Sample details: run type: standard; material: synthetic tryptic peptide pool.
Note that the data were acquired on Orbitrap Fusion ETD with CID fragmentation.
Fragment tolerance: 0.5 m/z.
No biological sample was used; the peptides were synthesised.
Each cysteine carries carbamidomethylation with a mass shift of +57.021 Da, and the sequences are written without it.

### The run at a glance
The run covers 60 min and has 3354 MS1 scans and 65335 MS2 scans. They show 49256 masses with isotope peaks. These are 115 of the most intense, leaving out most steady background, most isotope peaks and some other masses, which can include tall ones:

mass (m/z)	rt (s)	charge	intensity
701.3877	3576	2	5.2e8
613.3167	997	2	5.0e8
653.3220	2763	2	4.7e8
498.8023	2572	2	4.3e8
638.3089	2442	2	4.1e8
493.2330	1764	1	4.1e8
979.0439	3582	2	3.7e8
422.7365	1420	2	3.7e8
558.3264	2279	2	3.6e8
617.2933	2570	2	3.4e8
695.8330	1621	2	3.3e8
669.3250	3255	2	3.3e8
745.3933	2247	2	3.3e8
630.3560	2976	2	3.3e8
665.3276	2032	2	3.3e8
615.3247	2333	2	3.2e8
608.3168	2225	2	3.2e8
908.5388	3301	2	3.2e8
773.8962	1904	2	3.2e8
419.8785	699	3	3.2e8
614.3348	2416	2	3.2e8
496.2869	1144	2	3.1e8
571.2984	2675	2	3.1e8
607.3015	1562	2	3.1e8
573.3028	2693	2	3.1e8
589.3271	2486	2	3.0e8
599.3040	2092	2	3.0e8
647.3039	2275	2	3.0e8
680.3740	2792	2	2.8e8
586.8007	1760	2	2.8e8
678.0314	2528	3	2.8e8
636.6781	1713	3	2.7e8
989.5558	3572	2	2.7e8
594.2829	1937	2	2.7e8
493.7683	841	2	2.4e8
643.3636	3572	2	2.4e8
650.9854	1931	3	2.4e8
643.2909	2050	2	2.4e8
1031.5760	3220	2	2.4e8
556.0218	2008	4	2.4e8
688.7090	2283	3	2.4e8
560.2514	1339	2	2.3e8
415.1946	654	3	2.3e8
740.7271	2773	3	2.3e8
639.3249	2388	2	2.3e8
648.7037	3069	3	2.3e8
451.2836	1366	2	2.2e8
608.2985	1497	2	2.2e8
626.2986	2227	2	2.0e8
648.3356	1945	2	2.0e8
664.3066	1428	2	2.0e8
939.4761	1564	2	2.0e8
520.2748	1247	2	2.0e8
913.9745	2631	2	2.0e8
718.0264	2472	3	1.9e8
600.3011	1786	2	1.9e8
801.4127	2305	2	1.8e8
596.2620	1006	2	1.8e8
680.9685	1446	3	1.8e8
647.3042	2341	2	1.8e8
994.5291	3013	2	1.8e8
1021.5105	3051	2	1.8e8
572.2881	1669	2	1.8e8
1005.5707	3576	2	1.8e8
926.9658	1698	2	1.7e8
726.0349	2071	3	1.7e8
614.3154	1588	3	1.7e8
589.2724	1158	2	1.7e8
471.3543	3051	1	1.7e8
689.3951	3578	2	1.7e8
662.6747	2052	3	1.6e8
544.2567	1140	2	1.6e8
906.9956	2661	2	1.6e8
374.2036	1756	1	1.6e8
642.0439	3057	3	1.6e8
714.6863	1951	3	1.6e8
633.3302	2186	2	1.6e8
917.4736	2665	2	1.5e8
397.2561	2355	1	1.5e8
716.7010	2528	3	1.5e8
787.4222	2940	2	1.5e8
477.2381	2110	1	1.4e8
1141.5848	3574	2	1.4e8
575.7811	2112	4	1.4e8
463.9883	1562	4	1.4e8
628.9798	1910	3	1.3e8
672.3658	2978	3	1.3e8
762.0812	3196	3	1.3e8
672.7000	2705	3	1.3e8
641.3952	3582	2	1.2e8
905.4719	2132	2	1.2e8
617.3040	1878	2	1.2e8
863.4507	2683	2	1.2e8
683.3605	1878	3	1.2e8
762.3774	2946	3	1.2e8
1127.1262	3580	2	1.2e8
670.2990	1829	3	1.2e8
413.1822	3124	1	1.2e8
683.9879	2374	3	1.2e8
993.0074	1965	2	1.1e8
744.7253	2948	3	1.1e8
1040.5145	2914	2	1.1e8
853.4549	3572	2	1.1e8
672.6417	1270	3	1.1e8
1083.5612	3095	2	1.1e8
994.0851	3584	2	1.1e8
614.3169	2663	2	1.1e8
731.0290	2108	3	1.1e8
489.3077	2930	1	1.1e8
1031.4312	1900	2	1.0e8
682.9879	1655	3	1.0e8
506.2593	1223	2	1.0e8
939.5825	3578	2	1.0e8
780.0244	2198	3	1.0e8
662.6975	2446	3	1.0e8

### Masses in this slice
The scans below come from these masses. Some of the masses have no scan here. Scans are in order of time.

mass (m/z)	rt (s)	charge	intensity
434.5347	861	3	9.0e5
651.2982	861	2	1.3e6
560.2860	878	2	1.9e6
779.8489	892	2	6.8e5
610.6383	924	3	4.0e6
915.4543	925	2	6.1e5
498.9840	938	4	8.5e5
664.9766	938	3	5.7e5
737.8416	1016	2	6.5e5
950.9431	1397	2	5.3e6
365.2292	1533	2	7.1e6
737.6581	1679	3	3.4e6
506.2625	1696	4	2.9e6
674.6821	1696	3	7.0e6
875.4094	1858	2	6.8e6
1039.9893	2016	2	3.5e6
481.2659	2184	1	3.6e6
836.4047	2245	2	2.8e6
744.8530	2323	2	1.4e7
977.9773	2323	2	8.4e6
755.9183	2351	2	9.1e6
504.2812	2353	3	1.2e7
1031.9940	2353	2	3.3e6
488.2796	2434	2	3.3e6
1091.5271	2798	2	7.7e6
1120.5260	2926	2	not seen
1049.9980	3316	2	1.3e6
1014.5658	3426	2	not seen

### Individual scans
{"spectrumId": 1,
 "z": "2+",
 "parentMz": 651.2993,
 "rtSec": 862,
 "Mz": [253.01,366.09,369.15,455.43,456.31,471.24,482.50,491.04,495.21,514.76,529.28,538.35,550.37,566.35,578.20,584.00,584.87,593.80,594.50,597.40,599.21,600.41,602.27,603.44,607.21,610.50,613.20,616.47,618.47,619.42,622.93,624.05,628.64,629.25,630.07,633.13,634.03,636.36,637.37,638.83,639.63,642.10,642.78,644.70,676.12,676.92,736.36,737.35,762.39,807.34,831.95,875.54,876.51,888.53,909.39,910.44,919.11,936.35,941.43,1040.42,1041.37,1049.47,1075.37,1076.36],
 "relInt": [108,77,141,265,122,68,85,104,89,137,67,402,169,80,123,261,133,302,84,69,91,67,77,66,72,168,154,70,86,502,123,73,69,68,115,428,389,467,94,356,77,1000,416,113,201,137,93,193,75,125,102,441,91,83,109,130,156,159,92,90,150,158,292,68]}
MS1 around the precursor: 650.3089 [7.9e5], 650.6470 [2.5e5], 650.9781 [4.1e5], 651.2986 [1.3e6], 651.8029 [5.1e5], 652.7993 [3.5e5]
Putative IDs:
* DSASGM[Oxidation]TPGLGHR, firm, 99%
Ions assigned: 369.15 (y3); 471.24 (y9^2); 514.76 (y10^2); 550.37 (y11^2); 593.80 (y12^2); 636.36 (y6); 637.37 (y6+i); 642.10 (parent-H2O^2); 737.35 (y7); 941.43 (y9)

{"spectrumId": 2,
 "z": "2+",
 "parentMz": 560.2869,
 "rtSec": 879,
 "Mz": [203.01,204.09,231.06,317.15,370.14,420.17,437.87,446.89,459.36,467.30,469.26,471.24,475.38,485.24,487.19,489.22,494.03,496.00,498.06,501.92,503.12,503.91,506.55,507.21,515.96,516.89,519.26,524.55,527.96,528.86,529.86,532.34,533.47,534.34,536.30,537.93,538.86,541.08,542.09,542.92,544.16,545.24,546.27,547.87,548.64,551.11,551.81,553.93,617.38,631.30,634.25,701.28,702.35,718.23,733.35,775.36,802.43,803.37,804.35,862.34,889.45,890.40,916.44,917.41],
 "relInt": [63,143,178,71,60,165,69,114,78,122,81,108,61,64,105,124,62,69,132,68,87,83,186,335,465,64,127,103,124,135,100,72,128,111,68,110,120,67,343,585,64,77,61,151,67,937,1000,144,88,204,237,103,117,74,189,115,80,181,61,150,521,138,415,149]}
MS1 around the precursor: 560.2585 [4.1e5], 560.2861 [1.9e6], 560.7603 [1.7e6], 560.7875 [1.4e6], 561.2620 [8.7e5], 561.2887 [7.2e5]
Putative IDs:
* TESGQKATLNA, firm, 99%
Ions assigned: 203.01 (a2); 204.09 (y2); 231.06 (b2); 317.15 (y3); 471.24 (y5-H2O); 485.24 (b5-H2O); 489.22 (y5); 503.12 (b5); 515.96 (b10^2); 551.11 (parent-H2O^2); 617.38 (y6); 631.30 (b6); 702.35 (b7); 775.36 (a8); 802.43 (y8); 803.37 (b8); 804.35 (b8+i); 889.45 (y9); 890.40 (y9+i); 916.44 (b9); 917.41 (b9+i)

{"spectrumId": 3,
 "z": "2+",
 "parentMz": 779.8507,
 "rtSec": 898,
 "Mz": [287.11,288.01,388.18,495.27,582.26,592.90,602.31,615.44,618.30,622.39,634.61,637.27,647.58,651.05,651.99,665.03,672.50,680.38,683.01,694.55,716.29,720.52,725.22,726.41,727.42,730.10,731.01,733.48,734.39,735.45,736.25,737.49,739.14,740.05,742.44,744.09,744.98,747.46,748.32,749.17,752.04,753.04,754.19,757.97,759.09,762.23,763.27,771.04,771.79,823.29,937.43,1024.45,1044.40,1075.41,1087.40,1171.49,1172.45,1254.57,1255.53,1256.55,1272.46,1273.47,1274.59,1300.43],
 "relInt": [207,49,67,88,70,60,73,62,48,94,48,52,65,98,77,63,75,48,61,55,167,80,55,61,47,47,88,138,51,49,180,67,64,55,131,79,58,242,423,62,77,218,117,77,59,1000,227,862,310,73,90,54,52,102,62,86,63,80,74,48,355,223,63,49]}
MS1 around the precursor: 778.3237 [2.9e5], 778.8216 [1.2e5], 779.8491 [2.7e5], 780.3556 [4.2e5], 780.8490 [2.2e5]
Putative IDs:
* LGNSHINSNSM[Oxidation]TPNG, firm, 99%
Ions assigned: 287.11 (y3); 388.18 (y4); 622.39 (b6 or y6); 733.48 (b14-H2O^2); 736.25 (y7); 742.44 (b14^2); 771.04 (parent-H2O^2); 771.79 (parent-NH3^2); 937.43 (y9 or b9); 1024.45 (b10); 1171.49 (b11); 1172.45 (b11+i); 1254.57 (b12-H2O); 1272.46 (b12); 1273.47 (b12+i)

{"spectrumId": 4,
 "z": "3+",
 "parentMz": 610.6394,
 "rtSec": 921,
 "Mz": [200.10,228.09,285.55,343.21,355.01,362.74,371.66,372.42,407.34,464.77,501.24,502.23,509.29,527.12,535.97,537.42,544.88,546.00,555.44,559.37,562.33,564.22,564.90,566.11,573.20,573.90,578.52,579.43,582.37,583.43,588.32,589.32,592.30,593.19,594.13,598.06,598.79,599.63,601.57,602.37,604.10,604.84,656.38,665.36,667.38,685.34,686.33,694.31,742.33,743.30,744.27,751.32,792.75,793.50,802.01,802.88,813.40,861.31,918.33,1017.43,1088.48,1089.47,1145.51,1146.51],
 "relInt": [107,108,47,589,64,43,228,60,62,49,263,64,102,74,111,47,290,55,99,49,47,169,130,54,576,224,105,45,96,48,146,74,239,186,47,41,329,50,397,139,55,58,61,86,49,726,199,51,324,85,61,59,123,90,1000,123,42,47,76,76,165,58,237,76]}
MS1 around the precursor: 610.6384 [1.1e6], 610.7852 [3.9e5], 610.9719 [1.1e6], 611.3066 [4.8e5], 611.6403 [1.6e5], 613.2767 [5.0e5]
Putative IDs:
* NITAKASSEDAGPSPQTR, firm, 99%
Ions assigned: 200.10 (a2); 228.09 (b2); 343.21 (y6^2); 371.66 (y7^2); 407.34 (y8^2); 464.77 (y9^2); 501.24 (y4); 502.23 (y4+i); 509.29 (b10^2); 535.97 (b11-H2O^2); 544.88 (b11^2); 573.20 (b12^2 or y11^2); 582.37 (b6-NH3); 583.43 (b6-NH3+i); 588.32 (y5); 589.32 (y5+i); 656.38 (b14-H2O^2); 665.36 (b14^2); 667.38 (y6-H2O); 685.34 (y6); 742.33 (y7); 743.30 (y7+i); 751.32 (y15^2); 802.01 (y16^2); 813.40 (y8); 1017.43 (b10); 1088.48 (b11); 1089.47 (b11+i); 1145.51 (b12); 1146.51 (b12+i)

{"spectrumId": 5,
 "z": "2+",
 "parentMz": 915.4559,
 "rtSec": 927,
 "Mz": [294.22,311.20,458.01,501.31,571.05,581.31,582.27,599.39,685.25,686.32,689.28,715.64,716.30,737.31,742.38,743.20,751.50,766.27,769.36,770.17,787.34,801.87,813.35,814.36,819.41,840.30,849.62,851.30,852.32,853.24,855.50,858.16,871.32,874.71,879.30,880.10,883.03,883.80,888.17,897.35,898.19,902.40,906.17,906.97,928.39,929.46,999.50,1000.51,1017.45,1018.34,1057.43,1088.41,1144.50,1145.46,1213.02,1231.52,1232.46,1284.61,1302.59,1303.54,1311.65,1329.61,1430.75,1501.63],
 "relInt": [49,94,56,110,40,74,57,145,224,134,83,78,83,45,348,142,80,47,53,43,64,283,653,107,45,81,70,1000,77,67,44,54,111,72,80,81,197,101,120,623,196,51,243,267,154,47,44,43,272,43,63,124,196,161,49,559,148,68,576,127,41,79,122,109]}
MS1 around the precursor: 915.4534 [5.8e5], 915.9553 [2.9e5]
The same neutral mass as scan 4, at another charge and at about the same time. Shared peaks include that scan's b10, b11, y4, y6, y7, y8, y15^2 and y16^2.
Putative IDs:
* NITAKASSEDAGPSPQTR, firm, 99%
Ions assigned: 311.20 (b3-H2O); 501.31 (y4); 581.31 (b6-H2O); 599.39 (b6); 685.25 (y6); 686.32 (b7); 716.30 (y14^2); 742.38 (y7); 743.20 (y7+i); 751.50 (y15^2); 801.87 (y16^2); 813.35 (y8); 814.36 (y8+i); 902.40 (b9); 906.17 (parent-H2O^2); 928.39 (y9); 929.46 (y9+i); 999.50 (b10-H2O); 1017.45 (b10); 1018.34 (b10+i); 1057.43 (y10); 1088.41 (b11); 1144.50 (y11); 1231.52 (y12); 1232.46 (y12+i); 1284.61 (y13-H2O); 1302.59 (y13); 1303.54 (y13+i); 1311.65 (b14-H2O); 1329.61 (b14); 1430.75 (y14); 1501.63 (y15)

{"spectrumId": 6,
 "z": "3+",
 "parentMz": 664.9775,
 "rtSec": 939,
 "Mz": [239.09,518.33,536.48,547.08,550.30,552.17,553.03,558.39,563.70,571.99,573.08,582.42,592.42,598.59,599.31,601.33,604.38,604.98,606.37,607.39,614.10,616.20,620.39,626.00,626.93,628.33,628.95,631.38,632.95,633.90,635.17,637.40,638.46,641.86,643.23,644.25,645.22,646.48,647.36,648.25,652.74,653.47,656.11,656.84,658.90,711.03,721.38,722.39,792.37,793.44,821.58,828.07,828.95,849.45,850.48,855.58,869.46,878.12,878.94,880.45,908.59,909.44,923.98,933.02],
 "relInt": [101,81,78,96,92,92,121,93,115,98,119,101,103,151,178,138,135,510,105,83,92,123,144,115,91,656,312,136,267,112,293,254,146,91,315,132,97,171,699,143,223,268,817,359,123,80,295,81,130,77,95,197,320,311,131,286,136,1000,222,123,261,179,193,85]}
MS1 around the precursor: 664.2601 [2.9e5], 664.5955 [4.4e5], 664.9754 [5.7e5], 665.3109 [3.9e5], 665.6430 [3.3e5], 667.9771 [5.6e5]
Putative IDs:
* THNCLCTGSLGAGGSVHHK, firm, 99%
Ions assigned: 239.09 (b2); 573.08 (b10^2); 601.33 (b11^2); 604.38 (y13^2); 721.38 (y7); 722.39 (y7+i); 792.37 (y8); 793.44 (y8+i); 849.45 (y9); 850.48 (y9+i); 855.58 (b17^2); 878.12 (y17^2); 923.98 (b18^2)

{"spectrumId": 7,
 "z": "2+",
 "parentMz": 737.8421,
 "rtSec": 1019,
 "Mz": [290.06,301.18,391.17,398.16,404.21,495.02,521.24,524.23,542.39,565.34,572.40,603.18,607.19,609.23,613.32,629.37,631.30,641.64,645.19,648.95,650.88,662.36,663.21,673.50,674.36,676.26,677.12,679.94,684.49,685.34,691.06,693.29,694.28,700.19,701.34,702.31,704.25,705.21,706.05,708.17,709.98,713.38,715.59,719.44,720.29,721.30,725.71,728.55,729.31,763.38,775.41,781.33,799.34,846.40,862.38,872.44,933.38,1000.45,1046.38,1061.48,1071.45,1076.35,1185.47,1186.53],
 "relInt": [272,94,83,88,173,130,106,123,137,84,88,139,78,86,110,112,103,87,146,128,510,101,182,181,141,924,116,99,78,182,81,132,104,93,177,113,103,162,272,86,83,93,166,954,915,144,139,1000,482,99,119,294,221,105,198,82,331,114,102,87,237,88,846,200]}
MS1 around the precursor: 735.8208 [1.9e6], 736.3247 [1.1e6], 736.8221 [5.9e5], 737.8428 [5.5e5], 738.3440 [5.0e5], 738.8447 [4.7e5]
Putative IDs:
* AAQGTLSDQQANPSS, firm, 99%
Ions assigned: 290.06 (y3); 404.21 (y4); 524.23 (b6-H2O); 603.18 (y6); 629.37 (b7); 728.55 (parent-H2O^2); 846.40 (y8); 872.44 (b9); 933.38 (y9); 1000.45 (b10); 1046.38 (y10); 1071.45 (b11); 1185.47 (b12)

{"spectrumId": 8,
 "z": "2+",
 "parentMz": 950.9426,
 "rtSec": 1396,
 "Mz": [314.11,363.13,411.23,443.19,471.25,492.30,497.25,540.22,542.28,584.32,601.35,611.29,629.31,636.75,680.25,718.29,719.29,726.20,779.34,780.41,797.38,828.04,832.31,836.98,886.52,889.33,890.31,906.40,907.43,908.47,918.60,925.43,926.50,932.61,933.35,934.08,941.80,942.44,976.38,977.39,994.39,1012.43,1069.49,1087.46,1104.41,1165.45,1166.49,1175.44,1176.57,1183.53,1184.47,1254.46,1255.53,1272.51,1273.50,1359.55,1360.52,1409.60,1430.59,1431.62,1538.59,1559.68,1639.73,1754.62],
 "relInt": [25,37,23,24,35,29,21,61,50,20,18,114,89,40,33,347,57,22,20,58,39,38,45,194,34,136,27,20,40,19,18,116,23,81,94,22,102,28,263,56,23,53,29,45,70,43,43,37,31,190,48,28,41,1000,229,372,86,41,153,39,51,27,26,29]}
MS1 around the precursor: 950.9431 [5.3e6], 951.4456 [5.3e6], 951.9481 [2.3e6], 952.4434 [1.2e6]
Putative IDs:
* VELEASPAQSGNPEETDK, firm, 99%
Ions assigned: 314.11 (a3); 363.13 (y3); 443.19 (a4); 471.25 (b4); 492.30 (y4); 542.28 (b5); 601.35 (a6); 611.29 (b6-H2O); 629.31 (b6); 636.75 (y12^2); 680.25 (y13^2); 718.29 (y6); 719.29 (y6+i); 726.20 (b7); 779.34 (b8-H2O); 797.38 (b8); 832.31 (y7); 836.98 (y16^2); 889.33 (y8); 890.31 (y8+i); 907.43 (b9-H2O); 925.43 (b9); 926.50 (b9+i); 941.80 (parent-H2O^2); 976.38 (y9); 977.39 (y9+i); 994.39 (b10-H2O); 1012.43 (b10); 1069.49 (b11); 1087.46 (y10-NH3); 1104.41 (y10); 1165.45 (b12-H2O); 1175.44 (y11); 1176.57 (y11+i); 1183.53 (b12); 1184.47 (b12+i); 1254.46 (y12-H2O); 1255.53 (y12-NH3); 1272.51 (y12); 1273.50 (y12+i); 1359.55 (y13); 1360.52 (y13+i); 1409.60 (b14); 1430.59 (y14); 1431.62 (y14+i); 1538.59 (b15); 1559.68 (y15); 1639.73 (b16); 1754.62 (b17)

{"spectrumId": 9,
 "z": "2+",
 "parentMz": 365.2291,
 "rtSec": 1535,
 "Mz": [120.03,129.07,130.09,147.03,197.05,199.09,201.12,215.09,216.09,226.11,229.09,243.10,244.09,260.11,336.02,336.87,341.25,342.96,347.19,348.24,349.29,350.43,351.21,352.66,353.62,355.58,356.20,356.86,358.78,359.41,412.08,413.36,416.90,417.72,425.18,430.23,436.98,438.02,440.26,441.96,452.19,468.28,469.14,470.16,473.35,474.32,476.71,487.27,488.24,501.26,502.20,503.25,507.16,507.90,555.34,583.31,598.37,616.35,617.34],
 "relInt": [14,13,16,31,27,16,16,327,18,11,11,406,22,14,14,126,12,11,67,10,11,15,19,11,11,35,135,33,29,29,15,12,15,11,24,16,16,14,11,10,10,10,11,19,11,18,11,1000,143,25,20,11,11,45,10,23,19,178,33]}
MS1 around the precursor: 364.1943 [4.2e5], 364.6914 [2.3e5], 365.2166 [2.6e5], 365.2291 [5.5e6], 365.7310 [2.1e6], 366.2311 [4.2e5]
Putative IDs:
* LELGGLK, good, 85%
* IEGGIIK, speculative, 5%
Different peptides fit this precursor.
Ions assigned (first sequence): 147.03 (y1); 215.09 (a2); 243.10 (b2); 356.20 (b3); 487.27 (y5); 488.24 (y5+i); 583.31 (b6); 616.35 (y6); 617.34 (y6+i)

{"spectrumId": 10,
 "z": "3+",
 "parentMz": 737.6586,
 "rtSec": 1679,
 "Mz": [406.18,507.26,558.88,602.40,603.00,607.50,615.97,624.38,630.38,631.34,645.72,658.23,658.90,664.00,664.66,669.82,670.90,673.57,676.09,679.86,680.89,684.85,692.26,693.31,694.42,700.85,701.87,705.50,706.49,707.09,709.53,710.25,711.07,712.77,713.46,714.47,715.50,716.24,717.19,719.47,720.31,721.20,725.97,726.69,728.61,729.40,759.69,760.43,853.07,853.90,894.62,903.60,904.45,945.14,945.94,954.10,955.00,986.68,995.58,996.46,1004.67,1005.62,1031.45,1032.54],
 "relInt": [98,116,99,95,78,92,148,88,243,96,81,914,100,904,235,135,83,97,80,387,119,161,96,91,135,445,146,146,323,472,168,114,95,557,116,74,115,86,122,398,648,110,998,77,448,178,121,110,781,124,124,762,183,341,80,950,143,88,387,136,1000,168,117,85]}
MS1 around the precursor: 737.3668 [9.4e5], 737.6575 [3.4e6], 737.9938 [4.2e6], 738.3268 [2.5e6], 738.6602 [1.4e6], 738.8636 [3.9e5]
Putative IDs:
* MHEEAYNKLNQCWTTTQG, firm, 99%
Ions assigned: 406.18 (y4); 507.26 (y5); 558.88 (b9^2); 603.00 (b14^3); 615.97 (b10^2); 679.86 (b11^2); 712.77 (b17^3); 725.97 (y12^2); 853.07 (b13^2); 903.60 (b14^2); 954.10 (b15^2); 1004.67 (b16^2)

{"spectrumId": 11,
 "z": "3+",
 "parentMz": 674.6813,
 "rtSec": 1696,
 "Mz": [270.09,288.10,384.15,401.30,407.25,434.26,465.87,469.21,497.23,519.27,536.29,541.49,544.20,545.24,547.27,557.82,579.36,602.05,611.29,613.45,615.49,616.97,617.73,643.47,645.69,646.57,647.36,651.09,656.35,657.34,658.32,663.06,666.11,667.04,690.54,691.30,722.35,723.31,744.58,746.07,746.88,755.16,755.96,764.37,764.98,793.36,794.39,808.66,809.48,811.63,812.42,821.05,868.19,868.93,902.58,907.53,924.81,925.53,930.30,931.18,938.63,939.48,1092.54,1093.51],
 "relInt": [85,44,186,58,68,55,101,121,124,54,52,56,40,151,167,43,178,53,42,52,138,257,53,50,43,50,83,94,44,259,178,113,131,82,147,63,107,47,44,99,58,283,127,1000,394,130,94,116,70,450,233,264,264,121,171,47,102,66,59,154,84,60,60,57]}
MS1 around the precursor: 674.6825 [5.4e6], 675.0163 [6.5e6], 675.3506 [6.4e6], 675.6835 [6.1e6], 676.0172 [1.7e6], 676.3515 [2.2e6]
Putative IDs:
* SSLLIEHQALHAGEEPYK, firm, 99%
Ions assigned: 270.09 (b3-H2O); 288.10 (b3); 401.30 (b4); 407.25 (y3); 465.87 (y8^2); 519.27 (y4-NH3); 536.29 (y4); 547.27 (b10^2); 557.82 (y10^2); 579.36 (y15^3); 615.49 (b11^2); 616.97 (y16^3); 643.47 (b6); 647.36 (y5-H2O); 651.09 (b12^2); 690.54 (y12^2); 722.35 (y6); 723.31 (y6+i); 746.07 (y13-H2O^2); 755.16 (y13^2); 793.36 (y7); 808.66 (b15^2); 811.63 (y14^2); 868.19 (y15^2); 924.81 (y16^2); 930.30 (y8); 938.63 (b17^2); 1092.54 (b10)

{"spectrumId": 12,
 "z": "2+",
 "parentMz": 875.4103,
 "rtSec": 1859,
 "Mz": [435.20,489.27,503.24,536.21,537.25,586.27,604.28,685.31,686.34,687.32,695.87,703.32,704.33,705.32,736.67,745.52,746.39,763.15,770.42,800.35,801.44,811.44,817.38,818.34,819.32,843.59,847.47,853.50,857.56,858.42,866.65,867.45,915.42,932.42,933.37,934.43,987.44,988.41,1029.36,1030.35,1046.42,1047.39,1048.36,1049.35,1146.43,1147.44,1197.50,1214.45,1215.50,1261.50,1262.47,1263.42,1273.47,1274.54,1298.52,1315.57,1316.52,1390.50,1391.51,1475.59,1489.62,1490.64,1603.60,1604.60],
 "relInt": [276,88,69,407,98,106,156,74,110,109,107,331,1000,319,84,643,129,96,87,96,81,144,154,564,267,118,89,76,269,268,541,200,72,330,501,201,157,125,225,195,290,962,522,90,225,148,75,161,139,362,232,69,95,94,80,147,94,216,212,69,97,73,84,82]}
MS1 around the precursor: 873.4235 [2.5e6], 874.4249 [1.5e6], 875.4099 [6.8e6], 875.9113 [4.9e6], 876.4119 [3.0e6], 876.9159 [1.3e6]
Putative IDs:
* FIVEDVNDNPATCQK, firm, 99%
Ions assigned: 435.20 (y3); 489.27 (b4); 536.21 (y4); 537.25 (y4+i); 586.27 (b5-H2O); 604.28 (b5); 685.31 (b6-H2O); 686.34 (y6-H2O or b6-NH3); 695.87 (y12^2); 703.32 (b6); 704.33 (y6); 705.32 (y6+i); 745.52 (y13^2); 800.35 (b7-NH3 or y7-H2O); 817.38 (b7); 818.34 (y7); 819.32 (y7+i); 866.65 (parent-H2O^2); 932.42 (b8); 933.37 (y8); 934.43 (y8+i); 1029.36 (y9-H2O or b9-NH3); 1046.42 (b9); 1047.39 (y9); 1048.36 (y9+i); 1146.43 (y10); 1147.44 (y10+i); 1197.50 (b11-NH3); 1214.45 (b11); 1215.50 (b11+i); 1261.50 (y11); 1262.47 (y11+i); 1298.52 (b12-NH3); 1315.57 (b12); 1316.52 (b12+i); 1390.50 (y12); 1391.51 (y12+i); 1475.59 (b13); 1489.62 (y13); 1490.64 (y13+i); 1603.60 (b14); 1604.60 (b14+i)

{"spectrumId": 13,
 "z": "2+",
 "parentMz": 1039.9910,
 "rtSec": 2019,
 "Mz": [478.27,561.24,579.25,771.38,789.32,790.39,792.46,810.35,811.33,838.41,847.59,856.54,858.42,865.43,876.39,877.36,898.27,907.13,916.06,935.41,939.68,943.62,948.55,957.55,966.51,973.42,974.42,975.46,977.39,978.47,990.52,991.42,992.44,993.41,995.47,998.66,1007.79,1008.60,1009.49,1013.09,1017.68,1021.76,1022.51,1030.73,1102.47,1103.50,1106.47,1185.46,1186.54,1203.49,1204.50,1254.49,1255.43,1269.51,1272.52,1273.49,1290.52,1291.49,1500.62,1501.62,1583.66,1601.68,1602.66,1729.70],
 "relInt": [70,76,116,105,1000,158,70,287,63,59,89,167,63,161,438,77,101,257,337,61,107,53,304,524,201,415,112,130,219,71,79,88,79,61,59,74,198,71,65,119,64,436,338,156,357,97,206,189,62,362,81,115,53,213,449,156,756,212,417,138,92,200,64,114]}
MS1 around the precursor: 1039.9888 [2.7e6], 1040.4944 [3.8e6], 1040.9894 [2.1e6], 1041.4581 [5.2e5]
Putative IDs:
* ANLHM[Oxidation]NLYETSPLTQTTE, firm, 99%
Ions assigned: 478.27 (y4); 561.24 (y5-H2O); 579.25 (y5); 771.38 (y7-H2O); 789.32 (y7); 790.39 (y7+i); 810.35 (b7); 811.33 (b7+i); 858.42 (y8-H2O); 865.43 (b15^2); 876.39 (y8); 877.36 (y8+i); 916.06 (b16^2); 966.51 (b17^2); 973.42 (b8); 974.42 (b8+i); 977.39 (y9); 978.47 (y9+i); 995.47 (y17-H2O^2); 1102.47 (b9); 1103.50 (b9+i); 1106.47 (y10); 1185.46 (b10-H2O); 1203.49 (b10); 1204.50 (b10+i); 1269.51 (y11); 1272.52 (b11-H2O); 1290.52 (b11); 1291.49 (b11+i); 1500.62 (b13); 1501.62 (b13+i); 1583.66 (b14-H2O); 1601.68 (b14); 1602.66 (b14+i); 1729.70 (b15)

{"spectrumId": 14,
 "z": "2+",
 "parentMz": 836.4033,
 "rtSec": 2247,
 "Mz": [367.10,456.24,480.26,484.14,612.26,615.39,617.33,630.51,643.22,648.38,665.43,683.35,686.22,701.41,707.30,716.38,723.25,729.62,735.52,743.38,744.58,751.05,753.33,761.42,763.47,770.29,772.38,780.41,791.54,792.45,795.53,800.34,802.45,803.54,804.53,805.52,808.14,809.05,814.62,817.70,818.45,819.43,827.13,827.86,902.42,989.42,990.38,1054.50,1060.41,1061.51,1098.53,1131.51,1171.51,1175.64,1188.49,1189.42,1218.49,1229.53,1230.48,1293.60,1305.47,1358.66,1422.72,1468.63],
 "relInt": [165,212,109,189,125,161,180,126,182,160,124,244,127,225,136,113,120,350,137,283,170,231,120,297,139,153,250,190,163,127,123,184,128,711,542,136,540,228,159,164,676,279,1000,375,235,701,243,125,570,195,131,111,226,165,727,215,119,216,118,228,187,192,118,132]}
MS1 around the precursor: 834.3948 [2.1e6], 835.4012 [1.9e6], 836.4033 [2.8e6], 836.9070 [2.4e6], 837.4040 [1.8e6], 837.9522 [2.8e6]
Putative IDs:
* PSEGIQASVCYLYGK, firm, 99%
Ions assigned: 367.10 (y3); 456.24 (a5); 480.26 (y4); 484.14 (b5); 612.26 (b6); 643.22 (y5); 683.35 (b7); 753.33 (b8-NH3); 770.29 (b8); 803.54 (y6); 827.13 (parent-H2O^2); 902.42 (y7); 989.42 (y8); 990.38 (y8+i); 1060.41 (y9); 1061.51 (y9+i); 1171.51 (y10-NH3); 1188.49 (y10); 1189.42 (y10+i); 1305.47 (b12); 1358.66 (y12); 1468.63 (b13)

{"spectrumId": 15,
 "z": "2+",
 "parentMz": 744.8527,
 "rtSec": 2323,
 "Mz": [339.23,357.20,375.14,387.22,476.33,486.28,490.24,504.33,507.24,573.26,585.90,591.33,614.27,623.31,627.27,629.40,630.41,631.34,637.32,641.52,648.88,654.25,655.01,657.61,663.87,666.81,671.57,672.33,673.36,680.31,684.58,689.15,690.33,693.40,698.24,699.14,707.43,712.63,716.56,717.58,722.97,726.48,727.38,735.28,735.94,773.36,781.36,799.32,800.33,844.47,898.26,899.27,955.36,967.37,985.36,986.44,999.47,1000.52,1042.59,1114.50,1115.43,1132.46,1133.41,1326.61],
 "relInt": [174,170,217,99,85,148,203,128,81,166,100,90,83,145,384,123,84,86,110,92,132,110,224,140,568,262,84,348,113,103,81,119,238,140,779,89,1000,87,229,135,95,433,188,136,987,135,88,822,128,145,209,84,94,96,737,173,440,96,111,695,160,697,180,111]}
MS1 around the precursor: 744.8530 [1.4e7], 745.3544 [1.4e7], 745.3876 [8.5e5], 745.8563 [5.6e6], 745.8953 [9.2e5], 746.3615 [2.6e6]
Putative IDs:
* GVSIFSVTAHDPDSG, firm, 99%
Ions assigned: 339.23 (b4-H2O); 357.20 (b4); 375.14 (y4); 476.33 (a5); 486.28 (b5-H2O); 490.24 (y5); 504.33 (b5); 573.26 (b6-H2O); 591.33 (b6); 623.31 (y12^2); 627.27 (y6); 663.87 (b13^2); 666.81 (y13^2); 672.33 (b7-H2O); 673.36 (b7-H2O+i); 690.33 (b7); 698.24 (y7); 699.14 (y7+i); 707.43 (b14^2 or y14-H2O^2); 716.56 (y14^2); 735.94 (parent-H2O^2); 773.36 (b8-H2O); 799.32 (y8); 800.33 (y8+i); 844.47 (b9-H2O); 898.26 (y9); 899.27 (y9+i); 967.37 (y10-H2O); 985.36 (y10); 986.44 (y10+i); 999.47 (b10); 1000.52 (b10+i); 1114.50 (b11); 1115.43 (b11+i); 1132.46 (y11); 1133.41 (y11+i); 1326.61 (b13)

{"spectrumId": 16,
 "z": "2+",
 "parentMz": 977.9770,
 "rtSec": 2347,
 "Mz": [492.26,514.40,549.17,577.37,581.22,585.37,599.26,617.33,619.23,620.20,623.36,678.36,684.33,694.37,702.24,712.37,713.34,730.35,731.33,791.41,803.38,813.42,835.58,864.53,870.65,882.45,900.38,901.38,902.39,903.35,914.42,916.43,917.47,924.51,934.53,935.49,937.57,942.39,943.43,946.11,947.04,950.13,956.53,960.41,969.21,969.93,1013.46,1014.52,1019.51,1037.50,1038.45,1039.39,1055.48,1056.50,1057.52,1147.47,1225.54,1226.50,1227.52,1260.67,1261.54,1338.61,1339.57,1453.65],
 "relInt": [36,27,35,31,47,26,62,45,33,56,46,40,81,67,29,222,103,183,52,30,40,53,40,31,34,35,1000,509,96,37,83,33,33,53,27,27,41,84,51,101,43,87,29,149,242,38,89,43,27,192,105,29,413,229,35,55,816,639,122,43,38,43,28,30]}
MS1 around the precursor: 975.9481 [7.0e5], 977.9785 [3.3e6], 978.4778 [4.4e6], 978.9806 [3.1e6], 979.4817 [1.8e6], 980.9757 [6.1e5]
Putative IDs:
* TLASEDIPDLPPGGGLDCK, firm, 99%
Ions assigned: 599.26 (b6-H2O); 617.33 (b6); 702.24 (a7); 712.37 (b7-H2O); 713.34 (b7-H2O+i); 730.35 (b7); 731.33 (b7+i); 803.38 (y8); 882.45 (y9-H2O); 900.38 (y9); 901.38 (y9+i); 914.42 (a9); 924.51 (b9-H2O); 942.39 (b9); 943.43 (b9+i); 969.21 (parent-H2O^2); 1013.46 (y10); 1014.52 (y10+i); 1037.50 (b10-H2O); 1038.45 (b10-H2O+i); 1055.48 (b10); 1056.50 (b10+i); 1225.54 (y12); 1226.50 (y12+i); 1338.61 (y13); 1339.57 (y13+i); 1453.65 (y14)

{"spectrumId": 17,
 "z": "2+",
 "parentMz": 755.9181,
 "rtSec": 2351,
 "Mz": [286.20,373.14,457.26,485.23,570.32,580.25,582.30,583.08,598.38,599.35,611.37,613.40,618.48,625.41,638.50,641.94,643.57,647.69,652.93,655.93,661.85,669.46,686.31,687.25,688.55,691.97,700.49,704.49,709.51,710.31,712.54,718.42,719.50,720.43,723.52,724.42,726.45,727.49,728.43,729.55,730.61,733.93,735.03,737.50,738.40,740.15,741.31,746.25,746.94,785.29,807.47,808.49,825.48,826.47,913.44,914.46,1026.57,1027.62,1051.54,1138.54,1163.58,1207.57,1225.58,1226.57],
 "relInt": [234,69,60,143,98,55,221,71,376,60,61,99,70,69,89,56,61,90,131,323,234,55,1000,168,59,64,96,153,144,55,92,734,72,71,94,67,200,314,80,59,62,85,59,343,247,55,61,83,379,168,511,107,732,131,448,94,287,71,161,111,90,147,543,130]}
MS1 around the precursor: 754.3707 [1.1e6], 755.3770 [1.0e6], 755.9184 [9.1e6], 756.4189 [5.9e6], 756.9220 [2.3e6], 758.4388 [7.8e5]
Putative IDs:
* SIFHLKVPESSPIG, firm, 99%
Ions assigned: 286.20 (y3); 373.14 (y4); 485.23 (b4); 570.32 (a5); 580.25 (b5-H2O); 582.30 (y11^2); 598.38 (b5); 599.35 (b5+i); 613.40 (b11^2); 655.93 (y12^2); 661.85 (b12^2); 686.31 (y7); 687.25 (y7+i); 709.51 (b6-NH3 or b13-H2O^2); 712.54 (y13^2); 718.42 (b13^2); 726.45 (b6); 746.94 (parent-H2O^2); 785.29 (y8); 807.47 (b7-H2O); 825.48 (b7); 826.47 (b7+i); 913.44 (y9); 914.46 (y9+i); 1026.57 (y10); 1027.62 (y10+i); 1051.54 (b9); 1138.54 (b10); 1163.58 (y11); 1207.57 (b11-H2O); 1225.58 (b11); 1226.57 (b11+i)

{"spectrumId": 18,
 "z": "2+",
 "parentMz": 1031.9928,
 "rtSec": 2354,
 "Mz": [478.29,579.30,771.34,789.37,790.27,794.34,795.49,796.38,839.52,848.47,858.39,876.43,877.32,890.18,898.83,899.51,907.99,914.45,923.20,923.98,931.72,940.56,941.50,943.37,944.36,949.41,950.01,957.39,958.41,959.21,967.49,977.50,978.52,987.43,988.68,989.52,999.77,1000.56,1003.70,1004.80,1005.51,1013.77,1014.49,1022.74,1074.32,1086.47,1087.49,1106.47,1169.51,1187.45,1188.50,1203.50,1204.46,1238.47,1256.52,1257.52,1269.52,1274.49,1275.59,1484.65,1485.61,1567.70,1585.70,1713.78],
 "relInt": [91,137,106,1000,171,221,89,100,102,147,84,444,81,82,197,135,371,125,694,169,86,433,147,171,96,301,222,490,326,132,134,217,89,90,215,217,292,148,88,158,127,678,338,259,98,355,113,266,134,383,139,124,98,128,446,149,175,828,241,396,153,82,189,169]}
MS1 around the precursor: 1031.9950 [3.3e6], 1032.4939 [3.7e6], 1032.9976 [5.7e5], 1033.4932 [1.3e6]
Against scan 13, the neutral mass is about 16.00 Da lighter. Recurring here: scan 13's y4, y5, y7, y8, y9, y10 and y11. Moved by the same mass: that scan's b7 to 794.34, b8 to 957.39, b9 to 1086.47, b10 to 1187.45, b11 to 1274.49.
Putative IDs:
* ANLHMNLYETSPLTQTTE, firm, 99%
Ions assigned: 478.29 (y4); 579.30 (y5); 771.34 (y7-H2O); 789.37 (y7); 790.27 (y7+i); 794.34 (b7); 795.49 (b7+i); 858.39 (y8-H2O); 876.43 (y8); 877.32 (y8+i); 907.99 (b16^2); 957.39 (b8); 958.41 (b8+i); 977.50 (y9); 978.52 (y9+i); 1086.47 (b9); 1087.49 (b9+i); 1106.47 (y10); 1169.51 (b10-H2O); 1187.45 (b10); 1188.50 (b10+i); 1256.52 (b11-H2O); 1269.52 (y11); 1274.49 (b11); 1275.59 (b11+i); 1484.65 (b13); 1485.61 (b13+i); 1567.70 (b14-H2O); 1585.70 (b14); 1713.78 (b15)

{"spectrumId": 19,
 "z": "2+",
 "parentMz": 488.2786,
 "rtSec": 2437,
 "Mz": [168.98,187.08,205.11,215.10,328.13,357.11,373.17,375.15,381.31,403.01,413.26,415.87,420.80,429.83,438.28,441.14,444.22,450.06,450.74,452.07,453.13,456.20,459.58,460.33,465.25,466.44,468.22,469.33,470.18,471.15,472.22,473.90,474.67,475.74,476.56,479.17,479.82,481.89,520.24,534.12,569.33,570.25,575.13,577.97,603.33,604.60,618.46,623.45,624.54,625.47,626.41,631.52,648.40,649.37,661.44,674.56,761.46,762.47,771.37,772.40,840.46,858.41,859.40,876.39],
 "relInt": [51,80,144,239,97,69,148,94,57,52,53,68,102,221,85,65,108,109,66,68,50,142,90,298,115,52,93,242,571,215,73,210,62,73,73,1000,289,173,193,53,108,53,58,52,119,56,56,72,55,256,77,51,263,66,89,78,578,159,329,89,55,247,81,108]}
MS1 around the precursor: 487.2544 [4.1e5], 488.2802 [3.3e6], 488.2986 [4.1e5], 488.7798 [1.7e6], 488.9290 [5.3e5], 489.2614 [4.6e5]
Putative IDs:
* VDLKFPASV, firm, 99%
Ions assigned: 187.08 (a2 or y2-H2O); 205.11 (y2); 215.10 (b2); 328.13 (b3); 373.17 (y4); 381.31 (y7^2); 429.83 (b8^2 or y8-H2O^2); 438.28 (b4-H2O); 456.20 (b4); 479.17 (parent-H2O^2); 520.24 (y5); 603.33 (b5); 648.40 (y6); 649.37 (y6+i); 761.46 (y7); 762.47 (y7+i); 771.37 (b7); 772.40 (b7+i); 840.46 (b8-H2O); 858.41 (b8); 876.39 (y8)

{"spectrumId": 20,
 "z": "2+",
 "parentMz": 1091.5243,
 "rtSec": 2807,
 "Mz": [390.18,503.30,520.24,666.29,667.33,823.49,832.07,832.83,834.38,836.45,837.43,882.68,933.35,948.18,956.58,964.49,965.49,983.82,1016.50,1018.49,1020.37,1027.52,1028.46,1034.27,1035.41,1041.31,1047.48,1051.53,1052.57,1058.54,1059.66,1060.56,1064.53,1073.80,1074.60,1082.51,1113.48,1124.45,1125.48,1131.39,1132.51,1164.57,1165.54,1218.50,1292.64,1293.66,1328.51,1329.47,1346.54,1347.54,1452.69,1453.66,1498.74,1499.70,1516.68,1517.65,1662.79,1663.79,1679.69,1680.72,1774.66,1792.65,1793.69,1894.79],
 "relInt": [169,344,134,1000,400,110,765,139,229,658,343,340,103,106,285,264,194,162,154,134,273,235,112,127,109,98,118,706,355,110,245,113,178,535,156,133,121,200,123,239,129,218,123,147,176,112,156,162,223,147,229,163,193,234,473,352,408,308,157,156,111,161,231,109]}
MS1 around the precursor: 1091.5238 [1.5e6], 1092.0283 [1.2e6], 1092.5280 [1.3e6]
Putative IDs:
* DTSDTPLCQLSQGIYLTNR, firm, 99%
Ions assigned: 390.18 (y3); 503.30 (y4); 520.24 (b5); 666.29 (y5); 667.33 (y5+i); 832.07 (y14^2); 836.45 (y7); 837.43 (y7+i); 882.68 (y15^2); 964.49 (y8); 965.49 (y8+i); 1018.49 (b9); 1034.27 (y18^2); 1051.53 (y9); 1052.57 (y9+i); 1082.51 (parent-H2O^2); 1113.48 (b10-H2O); 1131.39 (b10); 1132.51 (b10+i); 1164.57 (y10); 1165.54 (y10+i); 1218.50 (b11); 1292.64 (y11); 1293.66 (y11+i); 1328.51 (b12-H2O); 1329.47 (b12-NH3); 1346.54 (b12); 1347.54 (b12+i); 1452.69 (y12); 1453.66 (y12+i); 1498.74 (b14-H2O); 1499.70 (b14-NH3); 1516.68 (b14); 1517.65 (b14+i); 1662.79 (y14); 1663.79 (y14+i); 1679.69 (b15); 1680.72 (b15+i)

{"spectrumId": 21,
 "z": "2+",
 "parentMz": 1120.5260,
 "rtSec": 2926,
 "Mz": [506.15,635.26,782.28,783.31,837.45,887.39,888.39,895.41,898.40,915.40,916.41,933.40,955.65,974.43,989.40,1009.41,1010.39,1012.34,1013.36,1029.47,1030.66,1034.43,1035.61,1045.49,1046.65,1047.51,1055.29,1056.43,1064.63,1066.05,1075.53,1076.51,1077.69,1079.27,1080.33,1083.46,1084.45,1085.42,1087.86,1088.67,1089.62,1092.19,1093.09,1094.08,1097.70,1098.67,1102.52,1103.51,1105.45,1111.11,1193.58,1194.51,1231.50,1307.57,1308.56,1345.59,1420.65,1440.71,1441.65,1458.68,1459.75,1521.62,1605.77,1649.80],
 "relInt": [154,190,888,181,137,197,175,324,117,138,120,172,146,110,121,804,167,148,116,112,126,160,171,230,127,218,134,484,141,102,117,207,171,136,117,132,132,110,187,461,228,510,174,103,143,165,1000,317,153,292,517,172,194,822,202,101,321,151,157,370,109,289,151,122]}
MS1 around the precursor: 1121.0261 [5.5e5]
Putative IDs:
* ITDTCQTLNALNIFEEDSR, firm, 99%
Ions assigned: 506.15 (y4); 635.26 (y5); 782.28 (y6); 783.31 (y6+i); 895.41 (y7); 915.40 (b8-H2O); 933.40 (b8); 1009.41 (y8); 1010.39 (y8+i); 1029.47 (b9-H2O); 1047.51 (b9); 1105.45 (y9-NH3); 1193.58 (y10); 1194.51 (y10+i); 1231.50 (b11); 1307.57 (y11); 1308.56 (y11+i); 1345.59 (b12); 1420.65 (y12); 1440.71 (b13-H2O); 1441.65 (b13-NH3); 1458.68 (b13); 1459.75 (b13+i); 1521.62 (y13); 1605.77 (b14); 1649.80 (y14)

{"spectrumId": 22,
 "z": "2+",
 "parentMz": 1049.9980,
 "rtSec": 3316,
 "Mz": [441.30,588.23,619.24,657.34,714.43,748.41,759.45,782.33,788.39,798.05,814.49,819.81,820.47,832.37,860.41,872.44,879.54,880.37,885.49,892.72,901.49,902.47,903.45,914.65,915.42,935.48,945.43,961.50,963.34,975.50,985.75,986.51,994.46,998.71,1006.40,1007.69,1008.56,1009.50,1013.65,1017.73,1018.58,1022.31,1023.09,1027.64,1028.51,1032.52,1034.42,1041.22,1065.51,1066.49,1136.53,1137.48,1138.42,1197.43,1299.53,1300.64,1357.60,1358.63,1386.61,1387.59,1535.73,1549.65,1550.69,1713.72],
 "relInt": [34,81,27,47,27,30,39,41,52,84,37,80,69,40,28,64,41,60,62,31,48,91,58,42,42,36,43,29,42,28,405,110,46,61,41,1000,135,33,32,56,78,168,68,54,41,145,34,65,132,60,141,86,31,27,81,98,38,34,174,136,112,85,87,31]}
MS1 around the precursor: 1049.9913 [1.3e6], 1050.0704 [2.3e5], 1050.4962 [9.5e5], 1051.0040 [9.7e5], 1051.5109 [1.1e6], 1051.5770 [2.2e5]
Putative IDs:
* IDSAYYSYAYNSIFFFK, firm, 99%
Ions assigned: 441.30 (y3); 588.23 (y4); 782.33 (b7-H2O); 788.39 (y6); 885.49 (y7-NH3); 902.47 (y7); 903.45 (y7+i); 945.43 (b8-H2O); 963.34 (b8); 1006.40 (a9); 1034.42 (b9); 1065.51 (y8); 1066.49 (y8+i); 1136.53 (y9); 1137.48 (y9+i); 1197.43 (b10); 1299.53 (y10); 1386.61 (y11); 1387.59 (y11+i); 1549.65 (y12); 1550.69 (y12+i)

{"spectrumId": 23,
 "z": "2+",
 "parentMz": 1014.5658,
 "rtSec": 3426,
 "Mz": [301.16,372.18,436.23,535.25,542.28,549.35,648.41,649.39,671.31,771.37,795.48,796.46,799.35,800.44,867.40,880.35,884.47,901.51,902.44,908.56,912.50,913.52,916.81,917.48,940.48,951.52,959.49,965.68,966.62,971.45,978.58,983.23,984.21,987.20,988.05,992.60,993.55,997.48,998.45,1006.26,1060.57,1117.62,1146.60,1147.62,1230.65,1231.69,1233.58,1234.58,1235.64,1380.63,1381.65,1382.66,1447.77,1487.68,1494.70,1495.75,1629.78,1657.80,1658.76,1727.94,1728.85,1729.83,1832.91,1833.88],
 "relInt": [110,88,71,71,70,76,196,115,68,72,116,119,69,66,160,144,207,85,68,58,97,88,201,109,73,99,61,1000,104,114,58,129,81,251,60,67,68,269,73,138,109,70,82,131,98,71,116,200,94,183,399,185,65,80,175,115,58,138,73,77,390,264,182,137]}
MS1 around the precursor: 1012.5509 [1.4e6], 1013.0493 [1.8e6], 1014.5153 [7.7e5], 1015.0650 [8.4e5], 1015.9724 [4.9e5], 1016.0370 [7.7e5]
Putative IDs:
* VPPQLIFSSFIQEGLAPGK, firm, 98%
Ions assigned: 301.16 (y3); 372.18 (y4); 535.25 (b5); 542.28 (y6); 648.41 (b6); 671.31 (y7); 795.48 (b7); 799.35 (y8); 912.50 (y9); 916.81 (y17^2); 951.52 (b9-H2O); 1146.60 (y11); 1233.58 (y12); 1380.63 (y13); 1727.94 (b16)

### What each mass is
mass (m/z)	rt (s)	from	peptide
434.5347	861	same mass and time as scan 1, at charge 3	DSASGM[Oxidation]TPGLGHR
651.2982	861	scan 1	DSASGM[Oxidation]TPGLGHR
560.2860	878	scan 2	TESGQKATLNA
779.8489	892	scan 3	LGNSHINSNSM[Oxidation]TPNG
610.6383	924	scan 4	NITAKASSEDAGPSPQTR
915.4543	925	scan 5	NITAKASSEDAGPSPQTR
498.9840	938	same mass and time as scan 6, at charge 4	THNCLCTGSLGAGGSVHHK
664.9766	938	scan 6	THNCLCTGSLGAGGSVHHK
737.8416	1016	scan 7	AAQGTLSDQQANPSS
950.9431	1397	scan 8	VELEASPAQSGNPEETDK
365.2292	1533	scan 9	LELGGLK
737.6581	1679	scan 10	MHEEAYNKLNQCWTTTQG
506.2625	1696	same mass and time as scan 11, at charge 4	SSLLIEHQALHAGEEPYK
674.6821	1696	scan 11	SSLLIEHQALHAGEEPYK
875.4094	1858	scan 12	FIVEDVNDNPATCQK
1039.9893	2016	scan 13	ANLHM[Oxidation]NLYETSPLTQTTE
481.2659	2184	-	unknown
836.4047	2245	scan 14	PSEGIQASVCYLYGK
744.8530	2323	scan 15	GVSIFSVTAHDPDSG
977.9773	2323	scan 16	TLASEDIPDLPPGGGLDCK
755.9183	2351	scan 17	SIFHLKVPESSPIG
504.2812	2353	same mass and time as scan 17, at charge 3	SIFHLKVPESSPIG
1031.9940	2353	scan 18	ANLHMNLYETSPLTQTTE
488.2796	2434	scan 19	VDLKFPASV
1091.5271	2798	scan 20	DTSDTPLCQLSQGIYLTNR
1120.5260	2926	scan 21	ITDTCQTLNALNIFEEDSR
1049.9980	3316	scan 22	IDSAYYSYAYNSIFFFK
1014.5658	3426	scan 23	VPPQLIFSSFIQEGLAPGK